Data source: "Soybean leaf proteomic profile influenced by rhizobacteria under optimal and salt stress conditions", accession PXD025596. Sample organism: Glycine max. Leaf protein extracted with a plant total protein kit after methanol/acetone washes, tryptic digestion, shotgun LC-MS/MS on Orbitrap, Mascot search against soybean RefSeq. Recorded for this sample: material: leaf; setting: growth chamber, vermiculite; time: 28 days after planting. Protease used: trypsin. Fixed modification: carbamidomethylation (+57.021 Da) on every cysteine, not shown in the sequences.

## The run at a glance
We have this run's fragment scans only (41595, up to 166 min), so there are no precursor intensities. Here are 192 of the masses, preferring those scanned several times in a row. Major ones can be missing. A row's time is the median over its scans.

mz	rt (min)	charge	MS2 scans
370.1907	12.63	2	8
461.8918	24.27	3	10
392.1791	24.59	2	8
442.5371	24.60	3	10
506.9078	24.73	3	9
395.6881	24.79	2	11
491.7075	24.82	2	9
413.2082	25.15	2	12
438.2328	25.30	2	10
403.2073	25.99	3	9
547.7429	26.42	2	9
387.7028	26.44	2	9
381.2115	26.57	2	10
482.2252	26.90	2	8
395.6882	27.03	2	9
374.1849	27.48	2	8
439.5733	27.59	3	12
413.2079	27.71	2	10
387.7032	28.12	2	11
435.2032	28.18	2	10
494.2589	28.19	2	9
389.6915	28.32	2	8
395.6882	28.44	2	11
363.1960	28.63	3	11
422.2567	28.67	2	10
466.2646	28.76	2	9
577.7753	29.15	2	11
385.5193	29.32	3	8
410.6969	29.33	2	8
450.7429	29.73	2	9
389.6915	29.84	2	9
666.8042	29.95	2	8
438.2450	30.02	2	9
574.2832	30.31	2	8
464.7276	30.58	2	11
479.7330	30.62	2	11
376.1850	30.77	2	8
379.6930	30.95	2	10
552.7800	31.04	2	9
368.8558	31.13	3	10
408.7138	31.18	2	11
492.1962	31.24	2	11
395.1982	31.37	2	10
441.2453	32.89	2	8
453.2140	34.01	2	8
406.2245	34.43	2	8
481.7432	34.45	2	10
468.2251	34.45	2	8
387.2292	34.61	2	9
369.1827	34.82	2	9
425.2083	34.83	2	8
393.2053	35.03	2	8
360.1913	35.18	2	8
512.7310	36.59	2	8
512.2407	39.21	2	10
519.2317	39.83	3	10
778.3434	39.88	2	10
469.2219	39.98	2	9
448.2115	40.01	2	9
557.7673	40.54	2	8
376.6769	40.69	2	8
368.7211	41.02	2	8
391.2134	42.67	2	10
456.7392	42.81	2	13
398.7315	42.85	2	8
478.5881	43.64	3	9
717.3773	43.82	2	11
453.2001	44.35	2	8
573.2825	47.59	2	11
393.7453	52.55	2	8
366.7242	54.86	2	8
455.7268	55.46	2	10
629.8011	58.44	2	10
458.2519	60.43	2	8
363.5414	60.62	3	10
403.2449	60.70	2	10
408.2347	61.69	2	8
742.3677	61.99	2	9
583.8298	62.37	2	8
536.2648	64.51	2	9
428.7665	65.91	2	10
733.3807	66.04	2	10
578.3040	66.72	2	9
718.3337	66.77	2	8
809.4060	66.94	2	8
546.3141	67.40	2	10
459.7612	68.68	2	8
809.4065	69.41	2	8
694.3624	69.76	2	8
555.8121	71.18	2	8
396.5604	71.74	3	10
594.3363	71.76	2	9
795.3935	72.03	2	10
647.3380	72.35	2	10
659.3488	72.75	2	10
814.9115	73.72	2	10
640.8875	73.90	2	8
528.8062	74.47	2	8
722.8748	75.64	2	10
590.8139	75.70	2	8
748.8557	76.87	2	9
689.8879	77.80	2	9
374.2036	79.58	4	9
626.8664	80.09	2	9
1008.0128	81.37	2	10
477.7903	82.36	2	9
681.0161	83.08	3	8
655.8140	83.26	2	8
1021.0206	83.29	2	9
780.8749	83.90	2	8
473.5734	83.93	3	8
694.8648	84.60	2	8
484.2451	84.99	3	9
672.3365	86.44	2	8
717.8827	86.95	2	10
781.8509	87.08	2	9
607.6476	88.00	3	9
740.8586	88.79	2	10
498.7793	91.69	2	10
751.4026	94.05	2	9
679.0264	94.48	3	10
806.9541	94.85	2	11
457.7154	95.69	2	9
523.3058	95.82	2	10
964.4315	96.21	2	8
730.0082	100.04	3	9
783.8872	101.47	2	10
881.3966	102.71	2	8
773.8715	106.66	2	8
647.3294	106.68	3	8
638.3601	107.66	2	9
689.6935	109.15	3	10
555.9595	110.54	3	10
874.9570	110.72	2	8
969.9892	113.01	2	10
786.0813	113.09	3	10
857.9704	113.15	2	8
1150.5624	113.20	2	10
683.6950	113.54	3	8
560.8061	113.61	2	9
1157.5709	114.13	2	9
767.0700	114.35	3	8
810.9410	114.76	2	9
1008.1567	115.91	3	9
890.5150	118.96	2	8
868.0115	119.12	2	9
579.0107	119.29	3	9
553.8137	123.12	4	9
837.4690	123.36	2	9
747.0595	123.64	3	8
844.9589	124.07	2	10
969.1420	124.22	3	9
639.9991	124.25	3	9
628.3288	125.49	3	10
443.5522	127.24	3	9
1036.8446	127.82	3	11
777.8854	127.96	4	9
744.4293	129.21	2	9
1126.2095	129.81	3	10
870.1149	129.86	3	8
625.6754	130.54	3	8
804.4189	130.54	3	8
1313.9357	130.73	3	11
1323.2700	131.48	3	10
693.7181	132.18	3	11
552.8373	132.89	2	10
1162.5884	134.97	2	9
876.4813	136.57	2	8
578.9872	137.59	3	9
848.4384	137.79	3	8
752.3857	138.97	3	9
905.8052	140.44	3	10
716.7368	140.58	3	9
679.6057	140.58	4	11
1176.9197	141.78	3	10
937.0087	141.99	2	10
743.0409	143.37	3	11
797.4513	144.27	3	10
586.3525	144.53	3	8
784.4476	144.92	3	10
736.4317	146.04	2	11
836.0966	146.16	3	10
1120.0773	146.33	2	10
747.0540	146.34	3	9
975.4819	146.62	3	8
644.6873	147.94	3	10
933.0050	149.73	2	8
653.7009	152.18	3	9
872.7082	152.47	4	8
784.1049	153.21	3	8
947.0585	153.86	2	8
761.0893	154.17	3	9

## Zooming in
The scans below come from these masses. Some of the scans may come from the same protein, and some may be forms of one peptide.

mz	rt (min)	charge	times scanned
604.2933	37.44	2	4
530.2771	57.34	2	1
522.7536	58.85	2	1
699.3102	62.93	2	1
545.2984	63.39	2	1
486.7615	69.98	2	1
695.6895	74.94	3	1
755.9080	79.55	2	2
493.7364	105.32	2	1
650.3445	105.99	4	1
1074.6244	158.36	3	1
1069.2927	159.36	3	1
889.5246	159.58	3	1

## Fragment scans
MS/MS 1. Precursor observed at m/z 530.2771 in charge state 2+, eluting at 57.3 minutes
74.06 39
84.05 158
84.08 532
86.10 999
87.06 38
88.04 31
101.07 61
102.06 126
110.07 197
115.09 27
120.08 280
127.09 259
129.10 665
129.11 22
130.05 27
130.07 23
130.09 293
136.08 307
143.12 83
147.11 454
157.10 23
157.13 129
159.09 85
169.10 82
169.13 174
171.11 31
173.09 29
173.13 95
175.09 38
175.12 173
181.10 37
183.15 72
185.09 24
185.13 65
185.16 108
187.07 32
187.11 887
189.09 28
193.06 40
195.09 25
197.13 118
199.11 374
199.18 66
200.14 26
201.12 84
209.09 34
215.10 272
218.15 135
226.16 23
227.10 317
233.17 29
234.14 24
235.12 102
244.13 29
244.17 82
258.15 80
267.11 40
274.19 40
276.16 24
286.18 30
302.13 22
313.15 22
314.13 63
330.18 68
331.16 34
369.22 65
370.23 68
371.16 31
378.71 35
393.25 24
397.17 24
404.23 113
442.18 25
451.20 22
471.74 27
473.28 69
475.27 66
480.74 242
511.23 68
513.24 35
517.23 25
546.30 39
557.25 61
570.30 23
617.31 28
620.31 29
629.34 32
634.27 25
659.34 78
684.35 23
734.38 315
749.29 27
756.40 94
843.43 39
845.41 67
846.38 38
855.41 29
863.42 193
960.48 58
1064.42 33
Call: VPESTAAWAK [firm, 99%]
Interpreted peaks:
- 74.06: imm. T
- 84.05: imm. E-18
- 84.08: imm. K-17
- 102.06: imm. E
- 129.10: y_1-18
- 130.09: y_1-17
- 147.11: y_1
- 159.09: imm. W
- 169.13: a_2
- 197.13: b_2
- 200.14: y_2-18
- 201.12: y_2-17
- 218.15: y_2
- 244.13: int(TAA)
- 314.13: int(PES)
- 331.16: int(STAA)
- 404.23: y_3
- 471.74: y_9-18^2+
- 475.27: y_4
- 480.74: y_9^2+
- 546.30: y_5
- 557.25: int(PESTAA)
- 629.34: y_6-18
- 734.38: y_7
- 845.41: y_8-18
- 846.38: y_8-17
- 863.42: y_8
- 960.48: y_9

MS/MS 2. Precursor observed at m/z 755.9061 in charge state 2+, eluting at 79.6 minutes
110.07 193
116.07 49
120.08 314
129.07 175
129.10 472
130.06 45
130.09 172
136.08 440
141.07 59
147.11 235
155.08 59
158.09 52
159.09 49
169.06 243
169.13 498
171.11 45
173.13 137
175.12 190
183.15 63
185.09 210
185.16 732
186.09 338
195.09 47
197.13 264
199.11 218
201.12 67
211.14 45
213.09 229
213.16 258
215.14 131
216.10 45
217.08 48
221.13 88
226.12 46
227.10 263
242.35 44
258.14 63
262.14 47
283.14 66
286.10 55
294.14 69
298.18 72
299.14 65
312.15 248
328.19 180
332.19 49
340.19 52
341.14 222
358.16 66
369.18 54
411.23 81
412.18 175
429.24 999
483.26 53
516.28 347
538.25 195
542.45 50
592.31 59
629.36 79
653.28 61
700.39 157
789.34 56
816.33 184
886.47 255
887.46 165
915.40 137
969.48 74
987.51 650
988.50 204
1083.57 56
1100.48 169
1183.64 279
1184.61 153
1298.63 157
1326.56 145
Call: IVDPVTGEALSPGQK [firm, 99%]
Interpreted peaks:
- 129.10: y_1-18
- 130.09: y_1-17
- 147.11: y_1
- 185.16: a_2
- 213.16: b_2
- 258.14: y_2-17
- 283.14: int(PGQ)
- 298.18: int(PVT)
- 312.15: int(VDP)
- 328.19: b_3
- 332.19: y_3
- 429.24: y_4
- 516.28: y_5
- 629.36: y_6
- 700.39: y_7
- 886.47: y_9
- 987.51: y_10
- 1183.64: y_12

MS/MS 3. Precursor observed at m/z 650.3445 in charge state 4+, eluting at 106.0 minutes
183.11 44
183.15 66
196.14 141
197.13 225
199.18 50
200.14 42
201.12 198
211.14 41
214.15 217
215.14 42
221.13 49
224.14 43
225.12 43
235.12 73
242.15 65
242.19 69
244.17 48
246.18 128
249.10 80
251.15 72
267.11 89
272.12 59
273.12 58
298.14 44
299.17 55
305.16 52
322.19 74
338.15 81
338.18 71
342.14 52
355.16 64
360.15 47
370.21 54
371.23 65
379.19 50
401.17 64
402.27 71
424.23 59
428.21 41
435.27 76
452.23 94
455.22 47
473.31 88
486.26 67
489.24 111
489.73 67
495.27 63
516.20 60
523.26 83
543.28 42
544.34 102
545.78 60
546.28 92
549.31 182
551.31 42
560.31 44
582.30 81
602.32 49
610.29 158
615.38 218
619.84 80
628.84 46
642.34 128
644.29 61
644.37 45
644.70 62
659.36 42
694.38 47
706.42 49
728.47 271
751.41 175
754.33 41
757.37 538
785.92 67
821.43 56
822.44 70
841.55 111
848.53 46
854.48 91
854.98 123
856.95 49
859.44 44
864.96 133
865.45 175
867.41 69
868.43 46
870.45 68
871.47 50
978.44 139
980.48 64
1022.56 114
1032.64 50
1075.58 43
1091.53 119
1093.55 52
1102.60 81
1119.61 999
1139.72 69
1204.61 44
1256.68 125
Call: LKEDGVDISANSLHPGTITTNLFR [firm, 99%]
Interpreted peaks:
- 235.12: b_4-17^2+
- 242.19: b_2
- 272.12: int(DGV)
- 273.12: int(SAN)
- 305.16: y_2-17
- 322.19: y_2
- 360.15: int(SANS)
- 371.23: b_3
- 379.19: b_7^2+
- 401.17: int(EDGV)
- 424.23: y_7-17^2+
- 435.27: y_3
- 452.23: int(NSLH)
- 486.26: b_4
- 543.28: b_5
- 549.31: y_4
- 551.31: y_10-18^2+
- 560.31: y_10^2+
- 619.84: y_11-18^2+
- 628.84: y_11^2+
- 642.34: b_6
- 751.41: y_6
- 757.37: b_7
- 785.92: y_14^2+
- 821.43: y_15^2+
- 864.96: y_16^2+
- 865.45: y_16^2+ M+1
- 870.45: b_8
- 1022.56: y_9
- 1102.60: y_10-17
- 1119.61: y_10
- 1256.68: y_11

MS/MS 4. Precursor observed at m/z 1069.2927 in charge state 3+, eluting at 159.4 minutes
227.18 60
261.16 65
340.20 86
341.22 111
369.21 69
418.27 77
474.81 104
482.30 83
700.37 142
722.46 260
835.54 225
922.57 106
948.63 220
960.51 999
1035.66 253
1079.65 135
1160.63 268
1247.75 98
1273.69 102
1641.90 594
Call: TVPNKLLGVLLMVSVPTGLLTVPFLENVNK [tentative, 60%]
Interpreted peaks:
- 227.18: int(LL)
- 261.16: y_2
- 340.20: int(PNK)
- 369.21: int(PTGL)
- 482.30: int(PTGLL)
- 700.37: int(PFLENV)
- 922.57: b_9
- 960.51: y_8
- 1035.66: b_10
- 1160.63: y_10
- 1273.69: y_11
- 1641.90: y_15

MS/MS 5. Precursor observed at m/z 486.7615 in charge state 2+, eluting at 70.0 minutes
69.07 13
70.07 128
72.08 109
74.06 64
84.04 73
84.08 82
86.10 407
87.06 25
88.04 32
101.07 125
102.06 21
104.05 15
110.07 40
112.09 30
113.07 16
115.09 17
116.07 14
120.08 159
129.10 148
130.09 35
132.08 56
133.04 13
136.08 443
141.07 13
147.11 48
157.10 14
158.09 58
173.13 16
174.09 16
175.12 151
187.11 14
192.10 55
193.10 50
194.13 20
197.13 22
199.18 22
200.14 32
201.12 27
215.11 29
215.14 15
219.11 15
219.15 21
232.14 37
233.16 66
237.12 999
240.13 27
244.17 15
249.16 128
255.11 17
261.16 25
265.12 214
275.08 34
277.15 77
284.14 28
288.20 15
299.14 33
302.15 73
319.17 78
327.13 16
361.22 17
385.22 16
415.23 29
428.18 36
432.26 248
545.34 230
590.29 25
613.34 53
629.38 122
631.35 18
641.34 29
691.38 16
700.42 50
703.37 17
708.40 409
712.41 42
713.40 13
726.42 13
Call: TYYIISGR [firm, 98%]
Interpreted peaks:
- 74.06: a_1
- 86.10: imm. L/I
- 112.09: imm. R-17
- 136.08: imm. Y
- 158.09: y_1-17
- 173.13: int(IS-28)
- 175.12: y_1
- 201.12: int(IS)
- 215.11: y_2-17
- 232.14: y_2
- 237.12: a_2
- 249.16: int(YI-28)
- 265.12: b_2
- 277.15: int(YI)
- 299.14: int(YY-28)
- 302.15: y_3-17
- 319.17: y_3
- 327.13: int(YY)
- 415.23: y_4-17
- 428.18: b_3
- 432.26: y_4
- 545.34: y_5
- 691.38: y_6-17
- 708.40: y_6
Apparently also in the isolation window: RVEQQLINDVSR (3+, m/z 486.27): y_3 361.22, b_3 385.22, y_5 590.29, b_5 641.34

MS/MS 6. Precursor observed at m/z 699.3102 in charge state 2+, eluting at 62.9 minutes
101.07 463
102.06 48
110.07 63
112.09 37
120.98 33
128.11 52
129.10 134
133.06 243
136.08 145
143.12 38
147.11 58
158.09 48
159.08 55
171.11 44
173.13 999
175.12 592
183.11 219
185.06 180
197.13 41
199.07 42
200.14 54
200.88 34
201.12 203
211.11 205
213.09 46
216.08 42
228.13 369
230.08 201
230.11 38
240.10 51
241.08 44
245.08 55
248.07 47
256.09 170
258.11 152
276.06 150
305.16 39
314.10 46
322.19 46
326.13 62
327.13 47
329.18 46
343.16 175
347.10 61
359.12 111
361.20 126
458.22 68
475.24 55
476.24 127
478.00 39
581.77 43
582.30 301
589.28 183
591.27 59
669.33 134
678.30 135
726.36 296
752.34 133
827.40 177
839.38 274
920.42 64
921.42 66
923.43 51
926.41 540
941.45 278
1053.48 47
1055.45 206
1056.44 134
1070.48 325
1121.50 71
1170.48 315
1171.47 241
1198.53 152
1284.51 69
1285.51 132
Call: INDESSYNNWR [firm, 99%]
Interpreted peaks:
- 102.06: imm. E
- 112.09: imm. R-17
- 136.08: imm. Y
- 158.09: y_1-17
- 175.12: y_1
- 200.14: a_2
- 211.11: b_2-17
- 228.13: b_2
- 326.13: b_3-17
- 343.16: b_3
- 359.12: int(NDE)
- 361.20: y_2
- 458.22: y_3-17
- 475.24: y_3
- 589.28: y_4
- 752.34: y_5
- 839.38: y_6
- 926.41: y_7
- 1055.45: y_8
- 1170.48: y_9
- 1284.51: y_10
Apparently also in the isolation window: TVQENTGSPYFR (2+, m/z 699.84): b_2 201.12, y_2 322.19, b_3 329.18, y_4 582.30, y_5 669.33, y_6 726.36, y_7 827.40, y_8 941.45

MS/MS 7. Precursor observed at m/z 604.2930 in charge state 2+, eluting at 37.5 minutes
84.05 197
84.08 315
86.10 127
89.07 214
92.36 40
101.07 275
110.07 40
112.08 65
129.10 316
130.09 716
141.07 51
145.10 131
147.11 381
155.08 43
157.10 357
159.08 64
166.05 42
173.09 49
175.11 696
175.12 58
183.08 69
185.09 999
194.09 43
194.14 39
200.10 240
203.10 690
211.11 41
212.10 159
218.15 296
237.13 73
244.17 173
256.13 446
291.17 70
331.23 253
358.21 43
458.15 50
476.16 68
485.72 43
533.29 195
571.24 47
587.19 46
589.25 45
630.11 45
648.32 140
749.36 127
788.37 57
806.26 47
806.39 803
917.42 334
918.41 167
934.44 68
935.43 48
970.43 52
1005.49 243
Call: TTAQGTDSDLAK [firm, 99%]
Interpreted peaks:
- 84.05: imm. Q-17
- 84.08: imm. K-17
- 86.10: imm. L/I
- 101.07: imm. Q
- 129.10: y_1-18
- 130.09: y_1-17
- 141.07: int(GT-18)
- 145.10: int(TA-28)
- 147.11: y_1
- 155.08: int(TA-18)
- 159.08: int(GT)
- 173.09: int(TA)
- 175.11: a_2
- 185.09: b_2-18
- 200.10: int(AQ)
- 203.10: b_2
- 218.15: y_2
- 256.13: b_3-18
- 331.23: y_3
- 533.29: y_5
- 648.32: y_6
- 749.36: y_7
- 788.37: y_8-18
- 806.39: y_8
- 917.42: y_9-17
- 934.44: y_9
- 1005.49: y_10

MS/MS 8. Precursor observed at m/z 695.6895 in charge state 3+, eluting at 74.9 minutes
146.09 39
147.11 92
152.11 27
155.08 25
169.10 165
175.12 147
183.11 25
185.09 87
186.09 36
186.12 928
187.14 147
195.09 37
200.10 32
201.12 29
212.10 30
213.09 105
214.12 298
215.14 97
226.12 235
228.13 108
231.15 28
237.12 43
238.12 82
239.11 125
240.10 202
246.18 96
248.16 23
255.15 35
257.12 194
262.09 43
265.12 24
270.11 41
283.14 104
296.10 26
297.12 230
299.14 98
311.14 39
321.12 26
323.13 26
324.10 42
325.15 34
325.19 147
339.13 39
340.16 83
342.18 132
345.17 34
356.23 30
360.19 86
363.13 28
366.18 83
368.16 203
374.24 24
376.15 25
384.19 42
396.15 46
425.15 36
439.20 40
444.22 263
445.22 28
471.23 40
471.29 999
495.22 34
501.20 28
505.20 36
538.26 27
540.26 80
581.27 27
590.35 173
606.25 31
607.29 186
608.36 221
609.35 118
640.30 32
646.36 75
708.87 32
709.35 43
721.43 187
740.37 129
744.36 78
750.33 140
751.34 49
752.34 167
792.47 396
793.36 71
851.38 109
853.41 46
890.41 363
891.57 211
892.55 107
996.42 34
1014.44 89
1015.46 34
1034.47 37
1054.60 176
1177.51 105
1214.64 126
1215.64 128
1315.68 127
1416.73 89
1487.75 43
Call: NVQQGAATTCYVALHPQVK [firm, 99%]
Interpreted peaks:
- 147.11: y_1
- 186.12: a_2
- 200.10: int(GAA)
- 214.12: b_2
- 246.18: y_2
- 257.12: int(QGA)
- 325.15: b_3-17
- 325.19: int(PQV)
- 342.18: b_3
- 356.23: y_3-18
- 363.13: int(TTC)
- 374.24: y_3
- 425.15: int(TCY)
- 471.29: y_4
- 581.27: b_6-17
- 608.36: y_5
- 708.87: y_12^2+
- 721.43: y_6
- 792.47: y_7
- 853.41: b_9-18
- 1014.44: b_10-17
- 1054.60: y_9
- 1177.51: b_11-17
- 1214.64: y_10
- 1215.64: y_10 M+1
- 1315.68: y_11
- 1416.73: y_12
- 1487.75: y_13

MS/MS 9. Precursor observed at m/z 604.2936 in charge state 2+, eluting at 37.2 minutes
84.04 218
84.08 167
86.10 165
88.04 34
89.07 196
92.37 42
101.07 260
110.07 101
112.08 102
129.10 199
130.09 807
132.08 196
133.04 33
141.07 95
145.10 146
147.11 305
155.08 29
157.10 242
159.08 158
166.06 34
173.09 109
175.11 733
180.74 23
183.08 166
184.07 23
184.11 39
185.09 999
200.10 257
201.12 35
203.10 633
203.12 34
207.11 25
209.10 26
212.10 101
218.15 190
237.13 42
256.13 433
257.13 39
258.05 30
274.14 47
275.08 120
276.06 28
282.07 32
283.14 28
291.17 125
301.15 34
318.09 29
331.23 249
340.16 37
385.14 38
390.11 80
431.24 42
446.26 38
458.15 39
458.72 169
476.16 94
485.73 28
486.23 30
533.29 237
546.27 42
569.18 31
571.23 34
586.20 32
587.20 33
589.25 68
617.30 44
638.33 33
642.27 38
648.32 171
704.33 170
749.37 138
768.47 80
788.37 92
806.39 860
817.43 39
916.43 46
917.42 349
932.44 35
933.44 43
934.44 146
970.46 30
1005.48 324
Same precursor as scan 7 and at about the same time. The peaks in common include that scan's y_2, y_3, y_5, y_6, y_7, y_8, y_9 and y_10.
Call: TTAQGTDSDLAK [firm, 99%]
Interpreted peaks:
- 84.04: imm. Q-17
- 84.08: imm. K-17
- 86.10: imm. L/I
- 88.04: imm. D
- 101.07: imm. Q
- 129.10: y_1-18
- 130.09: y_1-17
- 141.07: int(GT-18)
- 145.10: int(TA-28)
- 147.11: y_1
- 155.08: int(TA-18)
- 159.08: int(GT)
- 173.09: int(TA)
- 175.11: a_2
- 185.09: b_2-18
- 200.10: int(AQ)
- 201.12: y_2-17
- 203.10: b_2
- 218.15: y_2
- 256.13: b_3-18
- 274.14: b_3
- 283.14: int(TAQ-18)
- 301.15: int(TAQ)
- 318.09: int(DSD)
- 331.23: y_3
- 446.26: y_4
- 458.72: y_9-18^2+
- 533.29: y_5
- 648.32: y_6
- 749.37: y_7
- 806.39: y_8
- 917.42: y_9-17
- 934.44: y_9
- 1005.48: y_10

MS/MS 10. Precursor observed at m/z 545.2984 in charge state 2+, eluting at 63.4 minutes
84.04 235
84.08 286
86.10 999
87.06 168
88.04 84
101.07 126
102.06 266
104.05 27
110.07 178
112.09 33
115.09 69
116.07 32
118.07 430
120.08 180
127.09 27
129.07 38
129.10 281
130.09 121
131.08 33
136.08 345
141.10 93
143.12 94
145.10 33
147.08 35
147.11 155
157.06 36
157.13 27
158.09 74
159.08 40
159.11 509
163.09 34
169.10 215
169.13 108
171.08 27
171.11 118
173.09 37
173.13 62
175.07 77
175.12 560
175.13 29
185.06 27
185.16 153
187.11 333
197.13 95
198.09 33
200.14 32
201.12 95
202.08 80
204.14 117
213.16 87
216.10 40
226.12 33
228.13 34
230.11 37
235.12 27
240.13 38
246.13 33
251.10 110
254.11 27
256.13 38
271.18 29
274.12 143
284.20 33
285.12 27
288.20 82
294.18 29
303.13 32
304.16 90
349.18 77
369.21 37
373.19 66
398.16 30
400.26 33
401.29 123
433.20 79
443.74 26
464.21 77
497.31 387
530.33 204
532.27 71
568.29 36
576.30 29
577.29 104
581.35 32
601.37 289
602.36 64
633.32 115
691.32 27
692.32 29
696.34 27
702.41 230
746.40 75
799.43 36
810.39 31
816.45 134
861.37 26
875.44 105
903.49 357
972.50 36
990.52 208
Call: VSSNTAELLR [firm, 99%]
Interpreted peaks:
- 84.04: imm. E-18
- 86.10: imm. L/I
- 87.06: imm. N
- 102.06: imm. E
- 112.09: imm. R-17
- 158.09: y_1-17
- 159.11: a_2
- 169.10: b_2-18
- 175.12: y_1
- 187.11: b_2
- 256.13: b_3-18
- 271.18: y_2-17
- 285.12: int(SNT-18)
- 288.20: y_2
- 303.13: int(SNT)
- 401.29: y_3
- 530.33: y_4
- 601.37: y_5
- 702.41: y_6
- 799.43: y_7-17
- 816.45: y_7
- 903.49: y_8
- 972.50: y_9-18
- 990.52: y_9

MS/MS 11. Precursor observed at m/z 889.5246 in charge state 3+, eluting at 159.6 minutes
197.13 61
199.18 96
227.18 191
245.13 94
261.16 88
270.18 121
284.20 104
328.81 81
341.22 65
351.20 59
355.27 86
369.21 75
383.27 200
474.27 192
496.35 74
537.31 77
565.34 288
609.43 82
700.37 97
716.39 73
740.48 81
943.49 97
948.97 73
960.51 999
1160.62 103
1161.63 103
Call: LLGVLLMVSVPTGLLTVPFLENVNK [good, 90%]
Interpreted peaks:
- 197.13: int(VP)
- 199.18: a_2
- 227.18: b_2
- 245.13: int(PF)
- 261.16: y_2
- 270.18: int(LGV)
- 284.20: b_3
- 355.27: a_4
- 369.21: int(PTGL)
- 383.27: b_4
- 474.27: y_4
- 496.35: b_5
- 609.43: b_6
- 716.39: y_6
- 740.48: b_7
- 943.49: y_8-17
- 960.51: y_8

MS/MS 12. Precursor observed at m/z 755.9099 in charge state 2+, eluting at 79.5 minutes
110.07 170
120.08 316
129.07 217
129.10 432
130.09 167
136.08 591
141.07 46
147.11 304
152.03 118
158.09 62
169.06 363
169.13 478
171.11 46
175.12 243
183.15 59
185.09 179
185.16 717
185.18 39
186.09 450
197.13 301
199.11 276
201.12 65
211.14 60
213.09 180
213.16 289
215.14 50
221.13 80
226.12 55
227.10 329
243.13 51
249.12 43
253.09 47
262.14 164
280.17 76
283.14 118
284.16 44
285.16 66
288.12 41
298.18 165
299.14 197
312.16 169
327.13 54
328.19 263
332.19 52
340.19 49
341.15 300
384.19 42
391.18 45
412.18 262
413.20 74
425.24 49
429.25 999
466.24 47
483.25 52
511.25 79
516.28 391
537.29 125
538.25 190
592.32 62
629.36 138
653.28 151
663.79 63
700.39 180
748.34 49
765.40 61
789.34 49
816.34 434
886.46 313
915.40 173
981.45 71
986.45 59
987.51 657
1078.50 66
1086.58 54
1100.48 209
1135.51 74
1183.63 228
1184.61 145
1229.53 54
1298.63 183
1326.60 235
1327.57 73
Same precursor as scan 2 and at about the same time. Recurring here: that scan's y_3, y_4, y_5, y_6, y_7, y_9, y_10 and y_12.
Call: IVDPVTGEALSPGQK [firm, 99%]
Interpreted peaks:
- 129.10: y_1-18
- 130.09: y_1-17
- 147.11: y_1
- 185.16: a_2
- 213.16: b_2
- 280.17: int(PVT-18)
- 288.12: int(TGE)
- 298.18: int(PVT)
- 312.16: int(VDP)
- 328.19: b_3
- 332.19: y_3
- 413.20: int(DPVT)
- 425.24: b_4
- 429.25: y_4
- 516.28: y_5
- 592.32: y_12^2+
- 629.36: y_6
- 700.39: y_7
- 886.46: y_9
- 987.51: y_10
- 1086.58: y_11
- 1183.63: y_12
Apparently also in the isolation window: GQPENAVYDFEDK (2+, m/z 756.33): b_2 186.09, y_2 262.14, b_3 283.14, y_3 391.18, y_4 538.25, y_5 653.28, y_6 816.34, y_8 986.45, y_10 1229.53

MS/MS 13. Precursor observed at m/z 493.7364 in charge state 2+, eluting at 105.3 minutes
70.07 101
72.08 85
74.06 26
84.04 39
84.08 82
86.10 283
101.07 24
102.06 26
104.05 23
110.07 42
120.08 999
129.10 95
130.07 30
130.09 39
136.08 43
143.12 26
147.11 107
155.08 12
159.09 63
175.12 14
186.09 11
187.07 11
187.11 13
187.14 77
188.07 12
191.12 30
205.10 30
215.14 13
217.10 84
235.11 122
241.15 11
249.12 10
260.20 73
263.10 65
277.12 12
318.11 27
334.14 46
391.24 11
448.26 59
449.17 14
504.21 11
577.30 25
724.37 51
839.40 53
Call: FDFEGMLK [firm, 99%]
Interpreted peaks:
- 84.04: imm. E-18
- 84.08: imm. K-17
- 86.10: imm. L/I
- 102.06: imm. E
- 104.05: imm. M
- 120.08: imm. F
- 129.10: y_1-18
- 130.09: y_1-17
- 147.11: y_1
- 187.07: int(EG)
- 235.11: a_2
- 249.12: int(FE-28)
- 260.20: y_2
- 263.10: b_2
- 277.12: int(FE)
- 318.11: int(EGM)
- 334.14: int(FEG)
- 391.24: y_3
- 448.26: y_4
- 449.17: int(DFEG)
- 577.30: y_5
- 724.37: y_6
- 839.40: y_7

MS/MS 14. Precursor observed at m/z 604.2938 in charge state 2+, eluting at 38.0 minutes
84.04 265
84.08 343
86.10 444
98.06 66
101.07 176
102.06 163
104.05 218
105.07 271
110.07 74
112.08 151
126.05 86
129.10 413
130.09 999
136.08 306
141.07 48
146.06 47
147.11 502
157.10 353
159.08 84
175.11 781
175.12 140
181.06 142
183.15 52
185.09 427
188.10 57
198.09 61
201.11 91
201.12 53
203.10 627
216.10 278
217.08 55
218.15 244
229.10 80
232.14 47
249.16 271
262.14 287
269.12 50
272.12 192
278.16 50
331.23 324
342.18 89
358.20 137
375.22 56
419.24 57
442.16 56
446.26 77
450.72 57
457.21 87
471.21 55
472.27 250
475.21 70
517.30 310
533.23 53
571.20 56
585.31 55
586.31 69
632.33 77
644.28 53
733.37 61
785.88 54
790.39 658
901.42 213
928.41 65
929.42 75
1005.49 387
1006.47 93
Call: TTSQGTDADLAK [firm, 99%]
Interpreted peaks:
- 84.04: imm. Q-17
- 84.08: imm. K-17
- 86.10: imm. L/I
- 101.07: imm. Q
- 129.10: y_1-18
- 130.09: y_1-17
- 141.07: int(GT-18)
- 147.11: y_1
- 159.08: int(GT)
- 175.11: a_2
- 185.09: b_2-18
- 188.10: int(SQ-28)
- 198.09: int(SQ-18)
- 201.12: y_2-17
- 203.10: b_2
- 216.10: int(SQ)
- 217.08: int(TD)
- 218.15: y_2
- 262.14: a_3
- 272.12: b_3-18
- 331.23: y_3
- 446.26: y_4
- 450.72: y_9-18^2+
- 457.21: b_5-18
- 475.21: b_5
- 517.30: y_5
- 632.33: y_6
- 733.37: y_7
- 790.39: y_8
- 901.42: y_9-17
- 1005.49: y_10

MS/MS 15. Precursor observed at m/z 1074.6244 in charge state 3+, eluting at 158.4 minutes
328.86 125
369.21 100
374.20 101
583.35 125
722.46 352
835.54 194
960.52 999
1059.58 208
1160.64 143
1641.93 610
Call: TVPNKLLGVLLM(+15.99)VSVPTGLLTVPFLENVNK [tentative, 60%]
Interpreted peaks:
- 369.21: int(PTGL)
- 583.35: int(PTGLLT)
- 960.52: y_8
- 1059.58: y_9
- 1160.64: y_10
- 1641.93: y_15

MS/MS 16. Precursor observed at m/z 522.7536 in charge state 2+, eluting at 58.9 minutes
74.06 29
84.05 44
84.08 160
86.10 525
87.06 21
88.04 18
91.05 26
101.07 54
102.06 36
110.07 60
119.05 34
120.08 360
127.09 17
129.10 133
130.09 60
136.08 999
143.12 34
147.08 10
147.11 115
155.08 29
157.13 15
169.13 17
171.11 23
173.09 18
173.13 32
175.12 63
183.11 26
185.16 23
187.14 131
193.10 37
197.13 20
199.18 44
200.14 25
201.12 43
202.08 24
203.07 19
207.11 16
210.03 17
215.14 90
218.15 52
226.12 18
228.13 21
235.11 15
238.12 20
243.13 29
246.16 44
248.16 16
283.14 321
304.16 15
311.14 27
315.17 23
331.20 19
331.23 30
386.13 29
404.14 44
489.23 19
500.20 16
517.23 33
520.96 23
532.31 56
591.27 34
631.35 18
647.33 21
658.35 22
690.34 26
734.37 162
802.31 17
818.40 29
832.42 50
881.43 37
Call: YFSDSNLAK [firm, 99%]
Interpreted peaks:
- 84.08: imm. K-17
- 86.10: imm. L/I
- 87.06: imm. N
- 88.04: imm. D
- 120.08: imm. F
- 129.10: y_1-18
- 130.09: y_1-17
- 136.08: imm. Y
- 147.11: y_1
- 200.14: y_2-18
- 201.12: y_2-17
- 202.08: int(SN)
- 203.07: int(SD)
- 207.11: int(FS-28)
- 218.15: y_2
- 228.13: int(NL)
- 235.11: int(FS)
- 283.14: a_2
- 311.14: b_2
- 315.17: y_6-18^2+
- 331.23: y_3
- 404.14: int(SDSN)
- 532.31: y_5
- 647.33: y_6
- 734.37: y_7
- 881.43: y_8

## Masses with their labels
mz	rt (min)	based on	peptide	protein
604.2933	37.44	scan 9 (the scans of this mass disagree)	TTAQGTDSDLAK	Short-chain dehydrogenase TIC 32, chloroplastic (I1NGW3)
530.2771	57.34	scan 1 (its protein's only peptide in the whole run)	VPESTAAWAK	HpcH/HpaI aldolase/citrate lyase domain-containing protein (A0A0R0J447) (rests on one peptide)
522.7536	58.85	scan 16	YFSDSNLAK	Short-chain dehydrogenase TIC 32, chloroplastic (I1NGW3)
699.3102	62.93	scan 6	INDESSYNNWR	Short-chain dehydrogenase TIC 32, chloroplastic (I1NGW3)
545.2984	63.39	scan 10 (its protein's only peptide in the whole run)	VSSNTAELLR	Isochorismatase-like domain-containing protein (K7L9D2) (rests on one peptide)
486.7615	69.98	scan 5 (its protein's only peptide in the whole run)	TYYIISGR	Phytocyanin domain-containing protein (I1LWP0) (rests on one peptide)
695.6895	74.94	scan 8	NVQQGAATTCYVALHPQVK	Short-chain dehydrogenase TIC 32, chloroplastic (I1NGW3)
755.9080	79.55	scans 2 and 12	IVDPVTGEALSPGQK	4-coumarate--CoA ligase-like 9 (I1KC54)
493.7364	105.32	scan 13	FDFEGMLK	4-coumarate--CoA ligase-like 9 (I1KC54)
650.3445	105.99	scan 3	LKEDGVDISANSLHPGTITTNLFR	Short-chain dehydrogenase TIC 32, chloroplastic (I1NGW3)
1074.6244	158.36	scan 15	TVPNKLLGVLLM(+15.99)VSVPTGLLTVPFLENVNK (uncertain)	petD, if the peptide is right
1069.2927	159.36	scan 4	TVPNKLLGVLLMVSVPTGLLTVPFLENVNK (uncertain)	petD, if the peptide is right
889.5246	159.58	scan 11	LLGVLLMVSVPTGLLTVPFLENVNK	petD

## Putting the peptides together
- Scans 2, 12 and 13: 2 peptides of 4-coumarate--CoA ligase-like 9 (LOC100804044, I1KC54). These scans cover residues 317-324 and 424-438 of its 597 residues.
- Scans 3, 6, 7, 8, 9, 14 and 16: 6 peptides of Short-chain dehydrogenase TIC 32, chloroplastic (LOC100796920, I1NGW3) or of its close relatives.